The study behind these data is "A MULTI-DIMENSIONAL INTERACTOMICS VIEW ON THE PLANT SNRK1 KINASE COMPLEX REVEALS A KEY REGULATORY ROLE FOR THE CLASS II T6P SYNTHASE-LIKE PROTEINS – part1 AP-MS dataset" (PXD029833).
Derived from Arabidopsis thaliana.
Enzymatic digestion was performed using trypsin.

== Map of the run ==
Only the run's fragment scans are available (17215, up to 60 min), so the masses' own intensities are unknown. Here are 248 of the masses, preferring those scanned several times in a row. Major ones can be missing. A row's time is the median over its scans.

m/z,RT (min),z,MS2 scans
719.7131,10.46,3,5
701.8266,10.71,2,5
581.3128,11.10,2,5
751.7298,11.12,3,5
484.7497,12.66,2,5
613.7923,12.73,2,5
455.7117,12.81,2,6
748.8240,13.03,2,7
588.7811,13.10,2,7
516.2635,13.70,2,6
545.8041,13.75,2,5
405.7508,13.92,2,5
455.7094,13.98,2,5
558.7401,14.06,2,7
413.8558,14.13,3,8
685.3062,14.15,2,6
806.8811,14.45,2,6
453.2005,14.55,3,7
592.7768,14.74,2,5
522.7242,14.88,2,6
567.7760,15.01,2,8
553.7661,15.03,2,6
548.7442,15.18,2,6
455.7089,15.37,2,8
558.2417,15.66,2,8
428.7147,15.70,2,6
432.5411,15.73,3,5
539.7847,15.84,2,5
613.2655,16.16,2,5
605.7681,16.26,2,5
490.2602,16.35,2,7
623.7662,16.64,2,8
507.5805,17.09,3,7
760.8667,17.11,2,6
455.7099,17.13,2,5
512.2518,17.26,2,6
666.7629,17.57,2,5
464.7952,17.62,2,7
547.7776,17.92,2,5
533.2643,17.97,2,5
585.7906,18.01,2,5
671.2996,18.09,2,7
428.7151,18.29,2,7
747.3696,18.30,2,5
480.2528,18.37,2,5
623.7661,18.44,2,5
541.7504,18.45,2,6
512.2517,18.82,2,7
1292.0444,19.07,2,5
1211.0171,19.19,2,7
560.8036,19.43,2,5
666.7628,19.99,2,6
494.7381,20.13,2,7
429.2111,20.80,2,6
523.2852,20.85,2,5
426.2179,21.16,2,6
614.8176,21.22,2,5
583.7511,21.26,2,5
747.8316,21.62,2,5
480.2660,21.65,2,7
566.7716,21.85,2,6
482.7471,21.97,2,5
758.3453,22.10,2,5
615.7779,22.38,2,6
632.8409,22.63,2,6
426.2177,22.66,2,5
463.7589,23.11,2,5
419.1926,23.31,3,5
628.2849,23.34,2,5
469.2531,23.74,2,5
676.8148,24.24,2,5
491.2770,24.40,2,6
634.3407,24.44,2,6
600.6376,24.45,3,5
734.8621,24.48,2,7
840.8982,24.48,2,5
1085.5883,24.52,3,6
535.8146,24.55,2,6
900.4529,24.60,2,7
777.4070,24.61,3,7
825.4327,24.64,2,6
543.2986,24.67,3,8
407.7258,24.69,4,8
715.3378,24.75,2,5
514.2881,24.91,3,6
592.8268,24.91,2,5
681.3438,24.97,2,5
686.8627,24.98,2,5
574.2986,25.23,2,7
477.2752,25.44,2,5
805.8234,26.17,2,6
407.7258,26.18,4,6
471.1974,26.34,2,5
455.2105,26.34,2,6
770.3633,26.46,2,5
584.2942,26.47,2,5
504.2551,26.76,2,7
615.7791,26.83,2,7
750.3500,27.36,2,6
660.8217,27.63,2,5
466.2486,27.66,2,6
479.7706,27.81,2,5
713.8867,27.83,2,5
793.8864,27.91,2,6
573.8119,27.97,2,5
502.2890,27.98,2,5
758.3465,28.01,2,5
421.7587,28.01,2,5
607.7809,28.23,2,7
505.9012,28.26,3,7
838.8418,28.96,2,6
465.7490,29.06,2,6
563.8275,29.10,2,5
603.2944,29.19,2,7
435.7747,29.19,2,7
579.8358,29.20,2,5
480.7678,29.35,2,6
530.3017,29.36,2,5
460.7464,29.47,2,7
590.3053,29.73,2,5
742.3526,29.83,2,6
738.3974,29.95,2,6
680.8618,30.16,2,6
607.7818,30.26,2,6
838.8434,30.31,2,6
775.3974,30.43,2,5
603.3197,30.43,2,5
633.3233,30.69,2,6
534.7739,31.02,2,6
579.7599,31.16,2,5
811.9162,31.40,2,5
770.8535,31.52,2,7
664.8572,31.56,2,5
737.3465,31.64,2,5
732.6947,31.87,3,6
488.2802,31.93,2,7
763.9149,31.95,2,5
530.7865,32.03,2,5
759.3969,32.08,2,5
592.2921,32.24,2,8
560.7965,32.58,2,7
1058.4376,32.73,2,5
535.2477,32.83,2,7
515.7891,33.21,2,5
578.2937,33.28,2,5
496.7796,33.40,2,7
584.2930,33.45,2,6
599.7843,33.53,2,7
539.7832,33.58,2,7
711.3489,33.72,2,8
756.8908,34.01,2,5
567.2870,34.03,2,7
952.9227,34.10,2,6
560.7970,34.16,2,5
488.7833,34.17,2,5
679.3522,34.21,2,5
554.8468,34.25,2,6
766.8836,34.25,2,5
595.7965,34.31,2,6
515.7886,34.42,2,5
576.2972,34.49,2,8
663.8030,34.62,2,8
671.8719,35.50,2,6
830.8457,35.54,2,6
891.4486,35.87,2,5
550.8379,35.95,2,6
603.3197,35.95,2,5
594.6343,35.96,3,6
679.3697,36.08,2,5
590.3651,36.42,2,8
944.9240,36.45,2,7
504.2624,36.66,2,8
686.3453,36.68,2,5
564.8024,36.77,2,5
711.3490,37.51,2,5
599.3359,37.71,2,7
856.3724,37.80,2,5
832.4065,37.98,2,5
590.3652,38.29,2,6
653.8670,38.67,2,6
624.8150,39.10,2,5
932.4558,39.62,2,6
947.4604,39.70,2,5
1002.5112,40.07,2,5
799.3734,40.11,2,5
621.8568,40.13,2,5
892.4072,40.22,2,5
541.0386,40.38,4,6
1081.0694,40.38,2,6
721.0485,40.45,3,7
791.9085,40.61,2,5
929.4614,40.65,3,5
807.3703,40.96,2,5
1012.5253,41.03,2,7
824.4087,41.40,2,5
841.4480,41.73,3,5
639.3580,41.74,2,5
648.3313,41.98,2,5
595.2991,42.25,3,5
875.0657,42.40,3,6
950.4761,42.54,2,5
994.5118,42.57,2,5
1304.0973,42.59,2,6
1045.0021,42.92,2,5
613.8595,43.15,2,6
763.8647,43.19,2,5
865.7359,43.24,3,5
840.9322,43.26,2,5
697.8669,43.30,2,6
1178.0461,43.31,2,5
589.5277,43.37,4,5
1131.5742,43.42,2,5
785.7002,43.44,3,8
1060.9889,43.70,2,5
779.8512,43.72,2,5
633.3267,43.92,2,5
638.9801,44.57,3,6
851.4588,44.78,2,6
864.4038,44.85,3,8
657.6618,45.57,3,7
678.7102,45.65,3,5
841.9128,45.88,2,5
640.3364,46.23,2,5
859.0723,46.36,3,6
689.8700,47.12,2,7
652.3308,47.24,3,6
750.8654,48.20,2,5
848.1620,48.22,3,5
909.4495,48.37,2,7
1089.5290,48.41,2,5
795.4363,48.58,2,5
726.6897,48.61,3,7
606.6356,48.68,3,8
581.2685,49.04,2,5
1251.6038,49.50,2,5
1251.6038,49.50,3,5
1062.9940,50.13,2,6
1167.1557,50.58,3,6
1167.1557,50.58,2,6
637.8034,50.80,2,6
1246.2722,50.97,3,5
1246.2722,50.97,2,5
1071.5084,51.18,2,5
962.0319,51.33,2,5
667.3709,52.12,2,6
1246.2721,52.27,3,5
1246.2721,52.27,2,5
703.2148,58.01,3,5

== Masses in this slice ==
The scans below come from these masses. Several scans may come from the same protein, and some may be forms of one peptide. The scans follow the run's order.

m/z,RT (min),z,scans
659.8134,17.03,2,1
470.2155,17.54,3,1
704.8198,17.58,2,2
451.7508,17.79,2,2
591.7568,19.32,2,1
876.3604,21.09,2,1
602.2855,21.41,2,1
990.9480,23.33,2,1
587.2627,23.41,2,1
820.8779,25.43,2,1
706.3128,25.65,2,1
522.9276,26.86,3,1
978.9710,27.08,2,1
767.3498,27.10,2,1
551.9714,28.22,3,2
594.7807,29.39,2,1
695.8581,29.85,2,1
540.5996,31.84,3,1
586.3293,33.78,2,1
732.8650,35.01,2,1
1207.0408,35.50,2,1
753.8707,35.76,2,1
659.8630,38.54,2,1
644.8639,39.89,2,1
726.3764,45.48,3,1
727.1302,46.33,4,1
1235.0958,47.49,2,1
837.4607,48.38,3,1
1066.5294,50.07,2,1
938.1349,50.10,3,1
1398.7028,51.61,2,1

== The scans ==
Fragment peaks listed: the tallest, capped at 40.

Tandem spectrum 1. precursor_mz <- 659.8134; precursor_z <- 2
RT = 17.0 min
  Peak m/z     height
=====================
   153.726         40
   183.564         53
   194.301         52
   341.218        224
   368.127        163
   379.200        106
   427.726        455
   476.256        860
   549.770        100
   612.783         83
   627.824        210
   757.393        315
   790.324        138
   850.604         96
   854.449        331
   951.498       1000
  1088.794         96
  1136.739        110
Top candidate: YGM[+15.9949]PPPGSQVNR
Match confidence: strong
Fragment matches: y7 757.393, y7(2+) 379.200, y8 854.449, y8(2+) 427.726, y9 951.498, y9(2+) 476.256, y10(2+) 549.770, b3 368.127

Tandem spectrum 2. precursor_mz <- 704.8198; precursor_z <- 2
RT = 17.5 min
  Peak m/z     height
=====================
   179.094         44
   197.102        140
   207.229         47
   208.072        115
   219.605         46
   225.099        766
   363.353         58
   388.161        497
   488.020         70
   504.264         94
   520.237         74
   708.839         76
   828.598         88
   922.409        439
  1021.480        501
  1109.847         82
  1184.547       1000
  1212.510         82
Top candidate: SHYVTDSVSEER
Match confidence: strong
Fragment matches: y4 520.237, y8 922.409, y9 1021.480, y10 1184.547, b2 225.099, b3 388.161, a2 197.102

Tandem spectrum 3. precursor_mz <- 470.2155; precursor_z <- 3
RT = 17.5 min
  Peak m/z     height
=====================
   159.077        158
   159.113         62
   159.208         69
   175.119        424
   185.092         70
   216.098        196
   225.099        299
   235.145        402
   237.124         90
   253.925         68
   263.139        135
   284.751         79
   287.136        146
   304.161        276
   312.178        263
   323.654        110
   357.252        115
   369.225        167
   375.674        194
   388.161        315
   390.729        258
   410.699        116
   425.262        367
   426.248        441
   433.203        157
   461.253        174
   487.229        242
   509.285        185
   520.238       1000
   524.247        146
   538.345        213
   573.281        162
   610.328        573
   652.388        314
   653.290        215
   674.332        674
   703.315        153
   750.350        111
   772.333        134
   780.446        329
Same neutral mass as scan 2, at another charge and at about the same time. The peaks in common include that scan's b2, b3 and y4.
Top candidate: SHYVTDSVSEER
Match confidence: very strong
Fragment matches: y1 175.119, y2 304.161, y3 433.203, y4 520.238, b2 225.099, b3 388.161, b4 487.229, b6 703.315, y2-NH3 287.136, b7-H2O 772.333
Looks chimeric with: VYTM[+15.9949]GPPR/2 at m/z 468.73, with b2 263.139, y3 369.225, y4 426.248, y5 573.281, y6 674.332

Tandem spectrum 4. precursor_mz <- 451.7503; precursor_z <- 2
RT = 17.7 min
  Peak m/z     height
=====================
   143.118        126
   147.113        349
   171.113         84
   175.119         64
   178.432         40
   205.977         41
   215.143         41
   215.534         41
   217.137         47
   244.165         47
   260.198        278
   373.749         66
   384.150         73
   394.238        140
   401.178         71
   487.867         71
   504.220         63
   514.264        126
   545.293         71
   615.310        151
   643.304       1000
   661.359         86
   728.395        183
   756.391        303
Top candidate: DREIELK
Match confidence: strong
Fragment matches: y1 147.113, y2 260.198, y6(2+) 394.238, b3 401.178, b4 514.264, b5 643.304, b6 756.391, b3-NH3 384.150, a5 615.310, a6 728.395

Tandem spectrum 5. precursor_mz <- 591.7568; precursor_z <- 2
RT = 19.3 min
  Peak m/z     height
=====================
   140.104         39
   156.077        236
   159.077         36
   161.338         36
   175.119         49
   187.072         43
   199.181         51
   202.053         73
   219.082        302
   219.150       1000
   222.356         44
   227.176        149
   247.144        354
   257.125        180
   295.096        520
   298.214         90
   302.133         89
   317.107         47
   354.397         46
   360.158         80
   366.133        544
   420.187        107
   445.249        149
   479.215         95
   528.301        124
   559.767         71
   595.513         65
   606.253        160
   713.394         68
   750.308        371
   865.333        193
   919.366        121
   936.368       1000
Top candidate: FVADGSGEYTH
Match confidence: very strong
Fragment matches: y1 156.077, y2 257.125, y3 420.187, y5 606.253, y7 750.308, y8 865.333, y9 936.368, b2 247.144, a2 219.150, internal-AD-CO 159.077, internal-AD 187.072, internal-DGSG 317.107

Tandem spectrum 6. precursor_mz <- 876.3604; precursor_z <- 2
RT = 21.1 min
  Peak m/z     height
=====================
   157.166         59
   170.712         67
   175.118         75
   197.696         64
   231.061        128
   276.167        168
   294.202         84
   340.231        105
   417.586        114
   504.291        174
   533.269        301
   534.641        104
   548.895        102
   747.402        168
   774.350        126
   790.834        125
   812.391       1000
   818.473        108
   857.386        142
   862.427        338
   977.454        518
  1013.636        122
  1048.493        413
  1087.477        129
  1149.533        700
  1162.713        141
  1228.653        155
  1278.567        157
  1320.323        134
Top candidate: DDENETADDTLGAETR
Match confidence: very strong
Fragment matches: y1 175.118, y2 276.167, y5 533.269, y7 747.402, y8 862.427, y9 977.454, y10 1048.493, y11 1149.533, y12 1278.567, b2 231.061

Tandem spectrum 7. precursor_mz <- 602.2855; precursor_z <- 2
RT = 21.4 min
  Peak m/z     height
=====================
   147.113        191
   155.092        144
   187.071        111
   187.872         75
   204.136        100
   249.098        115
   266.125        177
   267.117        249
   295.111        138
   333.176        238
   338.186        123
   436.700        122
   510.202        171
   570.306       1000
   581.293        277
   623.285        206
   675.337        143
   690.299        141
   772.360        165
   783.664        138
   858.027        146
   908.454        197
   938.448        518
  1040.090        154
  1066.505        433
Top candidate: HQDEITFGEK
Match confidence: very strong
Fragment matches: y1 147.113, y3 333.176, y5 581.293, y8 938.448, y9 1066.505, b2 266.125, b5 623.285, b2-NH3 249.098, internal-GE 187.071

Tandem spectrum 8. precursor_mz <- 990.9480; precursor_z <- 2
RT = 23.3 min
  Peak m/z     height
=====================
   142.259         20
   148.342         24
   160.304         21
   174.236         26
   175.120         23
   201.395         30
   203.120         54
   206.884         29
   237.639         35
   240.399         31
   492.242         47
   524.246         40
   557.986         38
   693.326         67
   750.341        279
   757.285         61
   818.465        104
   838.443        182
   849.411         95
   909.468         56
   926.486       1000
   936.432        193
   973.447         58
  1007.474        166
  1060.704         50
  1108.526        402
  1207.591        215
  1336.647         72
Top candidate: MVGENNEVTASVGGGSSGNSK
Match confidence: strong
Fragment matches: y5 492.242, y8 693.326, y9 750.341, y10 849.411, y11 936.432, y12 1007.474, y13 1108.526, y14 1207.591, y15 1336.647, b7-NH3 757.285, a2 203.120

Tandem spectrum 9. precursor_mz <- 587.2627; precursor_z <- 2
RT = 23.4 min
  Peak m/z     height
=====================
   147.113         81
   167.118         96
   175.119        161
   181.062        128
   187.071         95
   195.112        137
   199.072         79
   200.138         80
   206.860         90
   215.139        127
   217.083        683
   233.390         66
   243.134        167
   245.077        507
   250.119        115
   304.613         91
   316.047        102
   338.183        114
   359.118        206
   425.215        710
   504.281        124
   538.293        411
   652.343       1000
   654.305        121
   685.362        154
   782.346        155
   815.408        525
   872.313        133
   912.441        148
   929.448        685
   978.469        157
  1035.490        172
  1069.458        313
Top candidate: DENYNISYR
Match confidence: very strong
Fragment matches: y1 175.119, y2 338.183, y3 425.215, y4 538.293, y5 652.343, y6 815.408, y7 929.448, b2 245.077, b3 359.118, a2 217.083

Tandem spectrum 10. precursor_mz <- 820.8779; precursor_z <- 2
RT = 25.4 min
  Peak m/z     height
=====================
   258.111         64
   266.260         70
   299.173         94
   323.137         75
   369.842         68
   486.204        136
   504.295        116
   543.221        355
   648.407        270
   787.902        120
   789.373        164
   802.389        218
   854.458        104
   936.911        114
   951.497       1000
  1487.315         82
Top candidate: [-17.0265]-QPNYGM[+15.9949]PPPGSQVNR
Match confidence: strong
Fragment matches: y8 854.458, y9 951.497, b3 323.137, b4 486.204, b5 543.221

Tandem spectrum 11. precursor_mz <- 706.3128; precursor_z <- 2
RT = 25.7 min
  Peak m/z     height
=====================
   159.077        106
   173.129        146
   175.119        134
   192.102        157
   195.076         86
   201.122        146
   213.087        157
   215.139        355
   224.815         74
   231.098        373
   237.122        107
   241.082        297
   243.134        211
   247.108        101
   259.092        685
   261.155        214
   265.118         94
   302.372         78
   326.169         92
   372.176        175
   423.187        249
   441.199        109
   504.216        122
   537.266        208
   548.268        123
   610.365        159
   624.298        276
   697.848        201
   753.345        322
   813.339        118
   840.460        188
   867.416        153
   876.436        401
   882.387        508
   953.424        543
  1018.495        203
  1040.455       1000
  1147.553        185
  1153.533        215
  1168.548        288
Top candidate: EELSAEESFENK
Match confidence: very strong
Fragment matches: y2 261.155, y4 537.266, y5 624.298, y6 753.345, y7 882.387, y8 953.424, y9 1040.455, y10 1153.533, b2 259.092, b3 372.176, b2-H2O 241.082, b4-H2O 441.199, a2 231.098, internal-SA 159.077, internal-LS-CO 173.129, internal-LS 201.122, internal-EL-CO 215.139, internal-EL 243.134

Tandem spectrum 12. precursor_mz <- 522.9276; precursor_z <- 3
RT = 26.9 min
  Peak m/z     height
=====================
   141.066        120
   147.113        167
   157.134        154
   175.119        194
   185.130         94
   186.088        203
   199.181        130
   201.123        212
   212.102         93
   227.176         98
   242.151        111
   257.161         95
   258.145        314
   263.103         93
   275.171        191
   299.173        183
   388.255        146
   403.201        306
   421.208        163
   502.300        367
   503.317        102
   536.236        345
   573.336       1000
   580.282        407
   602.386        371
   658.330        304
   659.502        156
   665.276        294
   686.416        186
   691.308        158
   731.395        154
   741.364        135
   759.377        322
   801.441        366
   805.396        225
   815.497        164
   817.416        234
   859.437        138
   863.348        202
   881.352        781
Top candidate: KEYDETDLANIQK
Match confidence: very strong
Fragment matches: y1 147.113, y2 275.171, y3 388.255, y4 502.300, y5 573.336, y6 686.416, y7 801.441, b2 258.145, b3 421.208, b4 536.236, b5 665.276, b7 881.352, y2-H2O 257.161, b3-H2O 403.201, b7-H2O 863.348, internal-LA-CO 157.134, internal-LA 185.130, internal-AN 186.088, internal-IQ 242.151, internal-LAN 299.173
Looks chimeric with: GERPAFTPQSGNFR/3 at m/z 521.93, with y1 175.119, y5 580.282, b6 658.330, b7 759.377, y7 805.396

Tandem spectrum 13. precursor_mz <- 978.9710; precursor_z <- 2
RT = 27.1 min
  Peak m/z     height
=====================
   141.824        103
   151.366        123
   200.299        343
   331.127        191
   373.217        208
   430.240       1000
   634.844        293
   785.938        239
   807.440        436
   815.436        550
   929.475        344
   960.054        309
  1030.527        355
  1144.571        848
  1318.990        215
Top candidate: LDENGNGLNTNGGGTIGPTR
Match confidence: strong
Fragment matches: y3 373.217, y4 430.240, y9 815.436, y10 929.475, y11 1030.527, y12 1144.571

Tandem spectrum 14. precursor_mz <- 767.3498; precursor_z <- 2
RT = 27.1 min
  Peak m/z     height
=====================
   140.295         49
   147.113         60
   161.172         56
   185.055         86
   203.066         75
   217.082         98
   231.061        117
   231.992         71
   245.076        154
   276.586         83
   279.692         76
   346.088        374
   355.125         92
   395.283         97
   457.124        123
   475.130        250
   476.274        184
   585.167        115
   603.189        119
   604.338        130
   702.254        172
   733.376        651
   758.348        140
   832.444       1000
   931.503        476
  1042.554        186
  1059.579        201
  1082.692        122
Top candidate: DDDEQVVEQDTLK
Match confidence: very strong
Fragment matches: y1 147.113, y4 476.274, y5 604.338, y6 733.376, y7 832.444, y8 931.503, y9 1059.579, b2 231.061, b3 346.088, b4 475.130, b5 603.189, b6 702.254, y9-NH3 1042.554, b4-H2O 457.124, b5-H2O 585.167, a2 203.066, precursor-H2O(2+) 758.348, internal-DT 217.082, internal-DE 245.076

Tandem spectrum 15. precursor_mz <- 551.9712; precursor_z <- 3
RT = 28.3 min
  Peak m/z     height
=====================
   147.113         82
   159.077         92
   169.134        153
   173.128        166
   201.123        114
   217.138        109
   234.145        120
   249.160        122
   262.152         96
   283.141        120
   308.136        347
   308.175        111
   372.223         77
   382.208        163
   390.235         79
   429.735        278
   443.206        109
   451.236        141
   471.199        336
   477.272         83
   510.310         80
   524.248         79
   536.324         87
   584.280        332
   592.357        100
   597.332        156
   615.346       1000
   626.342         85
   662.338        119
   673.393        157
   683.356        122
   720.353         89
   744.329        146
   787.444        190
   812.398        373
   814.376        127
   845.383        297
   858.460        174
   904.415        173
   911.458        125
Top candidate: not identified

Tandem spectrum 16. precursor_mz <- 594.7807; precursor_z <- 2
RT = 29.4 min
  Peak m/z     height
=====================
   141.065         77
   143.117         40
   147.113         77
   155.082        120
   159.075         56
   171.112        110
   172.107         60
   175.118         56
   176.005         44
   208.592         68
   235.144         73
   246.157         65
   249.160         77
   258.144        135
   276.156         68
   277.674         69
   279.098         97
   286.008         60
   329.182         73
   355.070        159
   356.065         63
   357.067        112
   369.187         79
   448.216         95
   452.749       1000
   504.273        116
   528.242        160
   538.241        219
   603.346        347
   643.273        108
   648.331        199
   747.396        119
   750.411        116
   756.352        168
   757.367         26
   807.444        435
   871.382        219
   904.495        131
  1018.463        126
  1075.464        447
Top candidate: IGFDLDHDEK
Match confidence: very strong
Fragment matches: y1 147.113, y2 276.156, y4 528.242, y5 643.273, y6 756.352, y7 871.382, y8 1018.463, y9 1075.464, y9(2+) 538.241, b2 171.112, y2-H2O 258.144, a2 143.117

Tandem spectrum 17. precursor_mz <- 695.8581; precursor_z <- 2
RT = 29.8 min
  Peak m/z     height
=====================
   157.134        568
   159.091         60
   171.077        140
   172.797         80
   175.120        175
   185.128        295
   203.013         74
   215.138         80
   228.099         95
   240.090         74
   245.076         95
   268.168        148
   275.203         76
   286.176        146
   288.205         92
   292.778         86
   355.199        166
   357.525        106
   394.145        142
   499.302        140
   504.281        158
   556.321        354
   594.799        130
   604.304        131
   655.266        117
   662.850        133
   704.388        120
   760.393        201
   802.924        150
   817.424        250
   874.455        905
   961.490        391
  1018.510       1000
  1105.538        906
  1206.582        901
Top candidate: AITSGSGGGFGPGGIR
Match confidence: very strong
Fragment matches: y1 175.120, y2 288.205, y5 499.302, y6 556.321, y9 817.424, y10 874.455, y11 961.490, y12 1018.510, y13 1105.538, y14 1206.582, b2 185.128, b3 286.176, y14-H2O(2+) 594.799, b3-H2O 268.168, b4-H2O 355.199, a2 157.134, internal-IT 215.138

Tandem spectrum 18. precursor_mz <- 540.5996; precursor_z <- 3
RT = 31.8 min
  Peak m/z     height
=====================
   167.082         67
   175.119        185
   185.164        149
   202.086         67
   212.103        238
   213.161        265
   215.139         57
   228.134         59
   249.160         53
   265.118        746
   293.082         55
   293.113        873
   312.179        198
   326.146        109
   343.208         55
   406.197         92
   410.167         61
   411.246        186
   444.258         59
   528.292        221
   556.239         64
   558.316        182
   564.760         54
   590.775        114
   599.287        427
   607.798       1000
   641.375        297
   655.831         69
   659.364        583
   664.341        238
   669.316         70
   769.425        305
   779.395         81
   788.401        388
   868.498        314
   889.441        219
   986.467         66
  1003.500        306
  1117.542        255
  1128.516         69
Top candidate: YELPNNTETFVHR
Match confidence: very strong
Fragment matches: y1 175.119, y2 312.179, y3 411.246, y4 558.316, y5 659.364, y6 788.401, y7 889.441, y8 1003.500, y9 1117.542, y10(2+) 607.798, y11(2+) 664.341, b2 293.113, b3 406.197, y8-NH3 986.467, y11-NH3(2+) 655.831, b5-H2O 599.287, a2 265.118, internal-PN 212.103, internal-PNN 326.146, internal-PNNTE 556.239

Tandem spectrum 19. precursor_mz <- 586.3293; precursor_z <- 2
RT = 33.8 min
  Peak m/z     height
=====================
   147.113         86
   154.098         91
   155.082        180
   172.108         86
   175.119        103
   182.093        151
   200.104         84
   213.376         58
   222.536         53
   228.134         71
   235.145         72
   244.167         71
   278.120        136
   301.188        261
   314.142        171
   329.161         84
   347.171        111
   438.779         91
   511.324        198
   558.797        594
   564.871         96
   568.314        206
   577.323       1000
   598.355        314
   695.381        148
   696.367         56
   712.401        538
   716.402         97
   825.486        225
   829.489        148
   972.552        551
Top candidate: QAFLNSPIGPK
Match confidence: very strong
Fragment matches: y1 147.113, y2 244.167, y3 301.188, y5 511.324, y6 598.355, y7 712.401, y8 825.486, y9 972.552, b2 200.104, b3 347.171, y7-NH3 695.381, b2-H2O 182.093, b3-H2O 329.161, a2 172.108, precursor-H2O(2+) 577.323, internal-GP 155.082, internal-LN 228.134

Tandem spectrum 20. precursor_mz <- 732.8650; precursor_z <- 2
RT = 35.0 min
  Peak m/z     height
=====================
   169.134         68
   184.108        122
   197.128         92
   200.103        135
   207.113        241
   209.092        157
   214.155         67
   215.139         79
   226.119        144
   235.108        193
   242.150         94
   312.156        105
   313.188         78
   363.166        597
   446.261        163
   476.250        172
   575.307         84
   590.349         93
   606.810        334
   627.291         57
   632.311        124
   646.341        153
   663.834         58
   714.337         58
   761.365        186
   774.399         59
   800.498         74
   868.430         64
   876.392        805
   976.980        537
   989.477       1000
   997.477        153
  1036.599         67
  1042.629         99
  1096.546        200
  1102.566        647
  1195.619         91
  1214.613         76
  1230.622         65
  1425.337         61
Top candidate: YAQLIDDAEGLEK
Match confidence: very strong
Fragment matches: y4 446.261, y5 575.307, y6 646.341, y7 761.365, y8 876.392, y9 989.477, y10 1102.566, y11 1230.622, b2 235.108, b3 363.166, b4 476.250, y11-H2O(2+) 606.810, a2 207.113, internal-AQ 200.103, internal-QL-CO 214.155, internal-QL 242.150, internal-AQL 313.188

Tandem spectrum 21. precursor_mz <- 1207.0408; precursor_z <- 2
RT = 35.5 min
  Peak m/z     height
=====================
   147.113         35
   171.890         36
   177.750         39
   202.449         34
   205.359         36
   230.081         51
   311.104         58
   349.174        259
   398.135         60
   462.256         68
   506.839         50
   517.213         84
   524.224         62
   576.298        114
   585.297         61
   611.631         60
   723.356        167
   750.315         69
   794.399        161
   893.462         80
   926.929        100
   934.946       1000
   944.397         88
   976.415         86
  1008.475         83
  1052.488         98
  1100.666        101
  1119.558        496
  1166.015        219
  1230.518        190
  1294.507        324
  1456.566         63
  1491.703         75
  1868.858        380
Top candidate: YM[+15.9949]SFPGSHNQEPEVAFNISDK
Match confidence: very strong
Fragment matches: y1 147.113, y3 349.174, y4 462.256, y5 576.298, y6 723.356, y7 794.399, y8 893.462, y10 1119.558, y17 1868.858, y17(2+) 934.946, y18(2+) 1008.475, b2 311.104, b3 398.135, b11 1294.507, b17(2+) 976.415

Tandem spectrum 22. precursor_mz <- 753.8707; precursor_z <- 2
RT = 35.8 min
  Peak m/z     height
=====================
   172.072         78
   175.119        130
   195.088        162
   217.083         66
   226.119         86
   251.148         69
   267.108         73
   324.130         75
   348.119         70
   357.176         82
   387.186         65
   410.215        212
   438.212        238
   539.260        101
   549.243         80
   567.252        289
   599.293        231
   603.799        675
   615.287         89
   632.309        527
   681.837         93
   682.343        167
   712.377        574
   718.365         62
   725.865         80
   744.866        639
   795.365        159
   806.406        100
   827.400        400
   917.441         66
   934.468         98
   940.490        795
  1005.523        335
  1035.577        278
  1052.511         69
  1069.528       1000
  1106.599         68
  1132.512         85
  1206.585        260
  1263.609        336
Top candidate: GSVGHELDLGFGYR
Match confidence: very strong
Fragment matches: y1 175.119, y5 599.293, y6 712.377, y7 827.400, y8 940.490, y9 1069.528, y10 1206.585, y10(2+) 603.799, y11 1263.609, y11(2+) 632.309, y12(2+) 681.837, b5 438.212, b6 567.252, b8 795.365, y9-NH3 1052.511, b3-H2O 226.119, b6-H2O 549.243, a5 410.215, a6 539.260, precursor-H2O(2+) 744.866, internal-GH 195.088, internal-HE 267.108, internal-GHE 324.130

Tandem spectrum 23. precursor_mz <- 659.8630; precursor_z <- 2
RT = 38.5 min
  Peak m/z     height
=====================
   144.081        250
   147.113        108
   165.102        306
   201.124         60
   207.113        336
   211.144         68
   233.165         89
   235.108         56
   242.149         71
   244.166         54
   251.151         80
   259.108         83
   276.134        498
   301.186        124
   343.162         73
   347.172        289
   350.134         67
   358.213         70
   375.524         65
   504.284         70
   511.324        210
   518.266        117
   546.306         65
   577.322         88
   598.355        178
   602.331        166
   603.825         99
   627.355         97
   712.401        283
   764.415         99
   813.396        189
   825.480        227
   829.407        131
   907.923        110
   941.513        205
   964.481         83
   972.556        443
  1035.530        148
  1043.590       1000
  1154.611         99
Relative to scan 19, this peptide measures about 147.07 Da heavier. Recurring here: that scan's y1, y2, y3, y5, y6, y7, y8 and y9. Moved by the same mass: that scan's b2 to 347.172 (b3 here).
Top candidate: FQAFLNSPIGPK
Match confidence: very strong
Fragment matches: y1 147.113, y2 244.166, y3 301.186, y5 511.324, y6 598.355, y7 712.401, y8 825.480, y9 972.556, y10 1043.590, b2 276.134, b3 347.172, y11-H2O(2+) 577.322, b2-NH3 259.108, b11-H2O 1154.611, internal-PI 211.144

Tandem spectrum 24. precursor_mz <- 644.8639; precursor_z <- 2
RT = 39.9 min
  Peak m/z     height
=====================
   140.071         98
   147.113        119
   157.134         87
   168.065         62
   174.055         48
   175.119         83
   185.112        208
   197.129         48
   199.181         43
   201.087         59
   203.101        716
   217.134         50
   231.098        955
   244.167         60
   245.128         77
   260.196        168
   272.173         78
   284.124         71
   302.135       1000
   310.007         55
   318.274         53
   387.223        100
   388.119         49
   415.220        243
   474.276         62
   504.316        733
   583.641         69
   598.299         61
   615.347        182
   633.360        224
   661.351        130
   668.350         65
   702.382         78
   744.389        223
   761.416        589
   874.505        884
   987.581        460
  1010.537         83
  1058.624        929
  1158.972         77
Top candidate: TEALLQEPFLK
Match confidence: very strong
Fragment matches: y1 147.113, y2 260.196, y4 504.316, y5 633.360, y6 761.416, y7 874.505, y8 987.581, y9 1058.624, b2 231.098, b3 302.135, b4 415.220, y5-H2O 615.347, y6-NH3 744.389, b3-H2O 284.124, a2 203.101, a4 387.223, internal-EA 201.087, internal-PF-CO 217.134, internal-PF 245.128

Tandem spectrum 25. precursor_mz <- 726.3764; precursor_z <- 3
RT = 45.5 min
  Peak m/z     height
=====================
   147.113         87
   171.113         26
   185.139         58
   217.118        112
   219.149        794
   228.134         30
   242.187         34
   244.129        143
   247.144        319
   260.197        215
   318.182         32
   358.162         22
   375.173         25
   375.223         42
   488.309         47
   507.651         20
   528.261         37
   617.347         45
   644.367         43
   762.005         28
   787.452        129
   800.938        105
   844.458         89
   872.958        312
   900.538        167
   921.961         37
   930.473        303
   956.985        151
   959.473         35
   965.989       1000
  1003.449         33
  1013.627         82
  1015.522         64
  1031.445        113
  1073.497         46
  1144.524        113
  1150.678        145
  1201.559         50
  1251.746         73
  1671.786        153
Against scan 5, the neutral mass is about 994.61 Da heavier. The peaks in common include scan 5's b2. Shifted by that mass: scan 5's y1 to 1150.678 (y10 here), y2 to 1251.746 (y11 here).
Top candidate: FVADGSGEYTHLLGLELDLK
Match confidence: very strong
Fragment matches: y1 147.113, y2 260.197, y3 375.223, y4 488.309, y5 617.347, y7 787.452, y8 900.538, y9 1013.627, y10 1150.678, y11 1251.746, y14(2+) 800.938, y15(2+) 844.458, y16(2+) 872.958, y17(2+) 930.473, y18(2+) 965.989, y19(2+) 1015.522, b2 247.144, b3 318.182, b18(2+) 959.473, y2-H2O 242.187, y17-NH3(2+) 921.961, y18-H2O(2+) 956.985, b16-H2O 1671.786, a2 219.149, internal-VA 171.113, internal-ELD 358.162

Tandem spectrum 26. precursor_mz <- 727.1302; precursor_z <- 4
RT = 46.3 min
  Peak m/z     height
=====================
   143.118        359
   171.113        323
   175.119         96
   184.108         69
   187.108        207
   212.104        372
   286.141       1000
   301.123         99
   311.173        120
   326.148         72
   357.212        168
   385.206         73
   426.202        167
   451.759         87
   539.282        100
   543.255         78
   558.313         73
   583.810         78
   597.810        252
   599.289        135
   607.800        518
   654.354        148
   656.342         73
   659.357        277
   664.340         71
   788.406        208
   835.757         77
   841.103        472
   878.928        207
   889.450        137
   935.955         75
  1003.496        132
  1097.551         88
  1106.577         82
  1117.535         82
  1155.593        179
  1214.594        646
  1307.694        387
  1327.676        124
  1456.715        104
Compared with scan 18, this peptide measures about 1285.71 Da heavier. The peaks in common include that scan's y4, y5, y6, y7, y8, y9, y10(2+) and y11(2+).
Top candidate: GLDVPNVDLIIHYELPNNTETFVHR
Match confidence: very strong
Fragment matches: y1 175.119, y4 558.313, y5 659.357, y6 788.406, y7 889.450, y8 1003.496, y9 1117.535, y10 1214.594, y10(2+) 607.800, y11 1327.676, y11(2+) 664.340, y12 1456.715, y14(2+) 878.928, y19(2+) 1155.593, y21(3+) 841.103, b2 171.113, b3 286.141, b4 385.206, y10-NH3(2+) 599.289, y18-NH3(2+) 1097.551, a2 143.118, a4 357.212, internal-PN-CO 184.108, internal-PN 212.104, internal-VPN 311.173, internal-PNN 326.148, internal-DVPN 426.202, internal-PNVDL 539.282, internal-IHYE 543.255

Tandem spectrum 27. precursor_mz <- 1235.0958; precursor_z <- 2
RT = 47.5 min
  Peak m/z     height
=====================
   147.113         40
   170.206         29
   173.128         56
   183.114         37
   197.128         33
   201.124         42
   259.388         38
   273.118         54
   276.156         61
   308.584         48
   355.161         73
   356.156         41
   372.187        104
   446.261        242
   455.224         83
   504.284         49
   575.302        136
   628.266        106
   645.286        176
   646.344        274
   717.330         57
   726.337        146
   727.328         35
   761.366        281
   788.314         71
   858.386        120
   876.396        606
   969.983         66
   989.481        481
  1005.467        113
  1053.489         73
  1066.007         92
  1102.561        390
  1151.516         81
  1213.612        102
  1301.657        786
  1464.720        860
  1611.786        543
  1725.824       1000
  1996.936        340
Against scan 20, this peptide measures about 1004.46 Da heavier. The peaks in common include that scan's y4, y5, y6, y7, y8, y9 and y10.
Top candidate: VTGNTGDVNFYAQLIDDAEGLEK
Match confidence: very strong
Fragment matches: y1 147.113, y2 276.156, y4 446.261, y5 575.302, y6 646.344, y7 761.366, y8 876.396, y9 989.481, y10 1102.561, y12 1301.657, y13 1464.720, y14 1611.786, y15 1725.824, y18 1996.936, b2 201.124, b4 372.187, b7 645.286, b9 858.386, b10 1005.467, y11-NH3 1213.612, b2-H2O 183.114, b4-NH3 355.161, b5-H2O 455.224, b7-NH3 628.266, b8-H2O 726.337, b8-NH3 727.328, b11-NH3 1151.516, a2 173.128, internal-TGN 273.118

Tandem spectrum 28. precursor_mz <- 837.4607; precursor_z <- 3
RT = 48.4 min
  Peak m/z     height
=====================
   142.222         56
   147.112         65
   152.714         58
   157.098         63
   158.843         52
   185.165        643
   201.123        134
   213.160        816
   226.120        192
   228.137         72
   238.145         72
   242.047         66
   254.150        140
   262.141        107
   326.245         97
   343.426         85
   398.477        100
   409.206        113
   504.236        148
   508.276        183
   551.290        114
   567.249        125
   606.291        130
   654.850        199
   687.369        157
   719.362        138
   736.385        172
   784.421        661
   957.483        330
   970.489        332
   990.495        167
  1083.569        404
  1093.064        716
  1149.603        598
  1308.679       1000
Top candidate: LVIGTLSQDKFPQISFDLVFDK
Match confidence: very strong
Fragment matches: y1 147.112, y2 262.141, y3 409.206, y4 508.276, y6 736.385, y8 970.489, y9 1083.569, y11 1308.679, y11(2+) 654.850, y16(2+) 957.483, y19(2+) 1093.064, y20(2+) 1149.603, b2 213.160, b3 326.245, y6-NH3 719.362, a2 185.165, internal-LS 201.123, internal-PQ 226.120

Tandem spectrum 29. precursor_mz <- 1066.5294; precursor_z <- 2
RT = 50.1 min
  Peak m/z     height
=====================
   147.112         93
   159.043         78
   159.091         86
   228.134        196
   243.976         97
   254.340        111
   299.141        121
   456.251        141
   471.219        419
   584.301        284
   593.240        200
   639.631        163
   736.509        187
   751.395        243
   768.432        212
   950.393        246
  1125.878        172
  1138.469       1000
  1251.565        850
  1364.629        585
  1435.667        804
Top candidate: NLQDIIAILGMDELSEDDK
Match confidence: very strong
Fragment matches: y1 147.112, y5 593.240, y8 950.393, y10 1138.469, y11 1251.565, y12 1364.629, y13 1435.667, b2 228.134, b4 471.219, b5 584.301, b7 768.432, b7-NH3 751.395

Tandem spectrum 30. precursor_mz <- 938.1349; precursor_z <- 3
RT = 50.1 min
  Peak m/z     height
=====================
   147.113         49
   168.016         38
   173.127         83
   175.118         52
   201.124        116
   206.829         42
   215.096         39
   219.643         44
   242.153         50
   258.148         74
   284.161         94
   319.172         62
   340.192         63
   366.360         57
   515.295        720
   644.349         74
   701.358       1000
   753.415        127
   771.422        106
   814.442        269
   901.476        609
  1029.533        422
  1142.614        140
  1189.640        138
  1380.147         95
Top candidate: SLTLENLFGSAFM[+15.9949]NELQSIGEPVSGR
Match confidence: strong
Fragment matches: y1 175.118, y3 319.172, y5 515.295, y5(2+) 258.148, y7 701.358, y8 814.442, y9 901.476, y10 1029.533, y11 1142.614, b2 201.124, b7 771.422, b3-H2O 284.161, b7-H2O 753.415, a2 173.127

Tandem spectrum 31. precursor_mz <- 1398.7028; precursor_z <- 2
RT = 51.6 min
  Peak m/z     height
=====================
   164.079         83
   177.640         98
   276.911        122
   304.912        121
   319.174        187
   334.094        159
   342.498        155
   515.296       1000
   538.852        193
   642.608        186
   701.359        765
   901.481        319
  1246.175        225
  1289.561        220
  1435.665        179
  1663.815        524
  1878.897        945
Relative to scan 30, the neutral mass is about 15.99 Da lighter. Shared peaks include that scan's y3, y5, y7 and y9.
Top candidate: SLTLENLFGSAFMNELQSIGEPVSGR
Match confidence: weak
Fragment matches: y3 319.174, y5 515.296, y7 701.359, y9 901.481, y15 1663.815, y18 1878.897

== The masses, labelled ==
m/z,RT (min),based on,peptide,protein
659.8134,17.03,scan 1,YGM[+15.9949]PPPGSQVNR,CBE1
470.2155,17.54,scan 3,SHYVTDSVSEER,NCBP
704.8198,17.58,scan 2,SHYVTDSVSEER,NCBP
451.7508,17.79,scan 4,DREIELK,CLPC2
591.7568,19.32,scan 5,FVADGSGEYTH,PRXIIB (or a close relative)
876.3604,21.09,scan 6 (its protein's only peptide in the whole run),DDENETADDTLGAETR,LSG1-1 (rests on one peptide)
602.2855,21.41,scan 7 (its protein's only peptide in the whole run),HQDEITFGEK,P5CSB (rests on one peptide)
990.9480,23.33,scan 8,MVGENNEVTASVGGGSSGNSK,CLPC2
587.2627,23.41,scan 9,DENYNISYR,Metal ion-binding protein (F4IX22)
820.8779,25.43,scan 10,[-17.0265]-QPNYGM[+15.9949]PPPGSQVNR,CBE1
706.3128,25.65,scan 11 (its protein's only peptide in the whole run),EELSAEESFENK,hypothetical protein (A0A7G2E6Y4) (rests on one peptide)
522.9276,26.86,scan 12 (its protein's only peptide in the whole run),KEYDETDLANIQK,F9L1.21 protein (Q9XI42) (rests on one peptide)
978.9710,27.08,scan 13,LDENGNGLNTNGGGTIGPTR,UBA2C
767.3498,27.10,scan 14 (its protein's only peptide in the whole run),DDDEQVVEQDTLK,UBA2B (rests on one peptide)
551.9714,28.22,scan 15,unassigned,-
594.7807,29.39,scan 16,IGFDLDHDEK,CLPC2
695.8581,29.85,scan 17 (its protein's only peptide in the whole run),AITSGSGGGFGPGGIR,COG5 (rests on one peptide)
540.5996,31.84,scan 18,YELPNNTETFVHR,RH53 (or a close relative)
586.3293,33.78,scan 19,QAFLNSPIGPK,MPC1
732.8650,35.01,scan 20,YAQLIDDAEGLEK,IMPA2 (or a close relative)
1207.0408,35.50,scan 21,YM[+15.9949]SFPGSHNQEPEVAFNISDK,CBE1
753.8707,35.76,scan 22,GSVGHELDLGFGYR,CBE1
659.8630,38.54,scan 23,FQAFLNSPIGPK,MPC1
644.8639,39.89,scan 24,TEALLQEPFLK,NIR1
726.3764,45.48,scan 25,FVADGSGEYTHLLGLELDLK,PRXIIB (or a close relative)
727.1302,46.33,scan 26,GLDVPNVDLIIHYELPNNTETFVHR,RH53
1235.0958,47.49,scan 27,VTGNTGDVNFYAQLIDDAEGLEK,IMPA2
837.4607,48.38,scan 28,LVIGTLSQDKFPQISFDLVFDK,HDT2
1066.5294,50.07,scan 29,NLQDIIAILGMDELSEDDK,At5g08670 (or a close relative)
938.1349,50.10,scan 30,SLTLENLFGSAFM[+15.9949]NELQSIGEPVSGR,CBE1
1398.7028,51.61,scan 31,SLTLENLFGSAFMNELQSIGEPVSGR (uncertain),"CBE1, if the peptide is right"

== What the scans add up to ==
- Scans 1, 10, 21, 22 and 30: 5 peptides of Chorismate synthase (CBE1, Q56YR0). These scans cover residues 664-689, 745-765, 928-942 and 978-991 of its 991 residues. Scan 31 may belong here too.
- Scans 4, 8 and 16: 3 peptides of Chaperone protein ClpC2, chloroplastic (CLPC2, Q9SXJ7). These scans cover residues 254-274, 559-565 and 793-802 of its 952 residues.
- Scans 5 and 25: 2 peptides of Peroxiredoxin-2B (PRXIIB, Q9XEX2). These scans cover residues 100-119 of its 162 residues. Each could also come from a close relative.
- Scans 18 and 26: 2 peptides of DEAD-box ATP-dependent RNA helicase 53, mitochondrial (RH53, Q9LUW5). These scans cover residues 411-435 of its 616 residues. 1 of the peptides could also come from a close relative.
- Scans 19 and 23: 2 peptides of Mitochondrial pyruvate carrier 1 (MPC1, Q949R9). These scans cover residues 6-17 of its 110 residues.
- Scans 20 and 27: 2 peptides of Importin subunit alpha-2 (IMPA2, F4JL11). These scans cover residues 453-475 of its 535 residues. 1 of the peptides could also come from a close relative.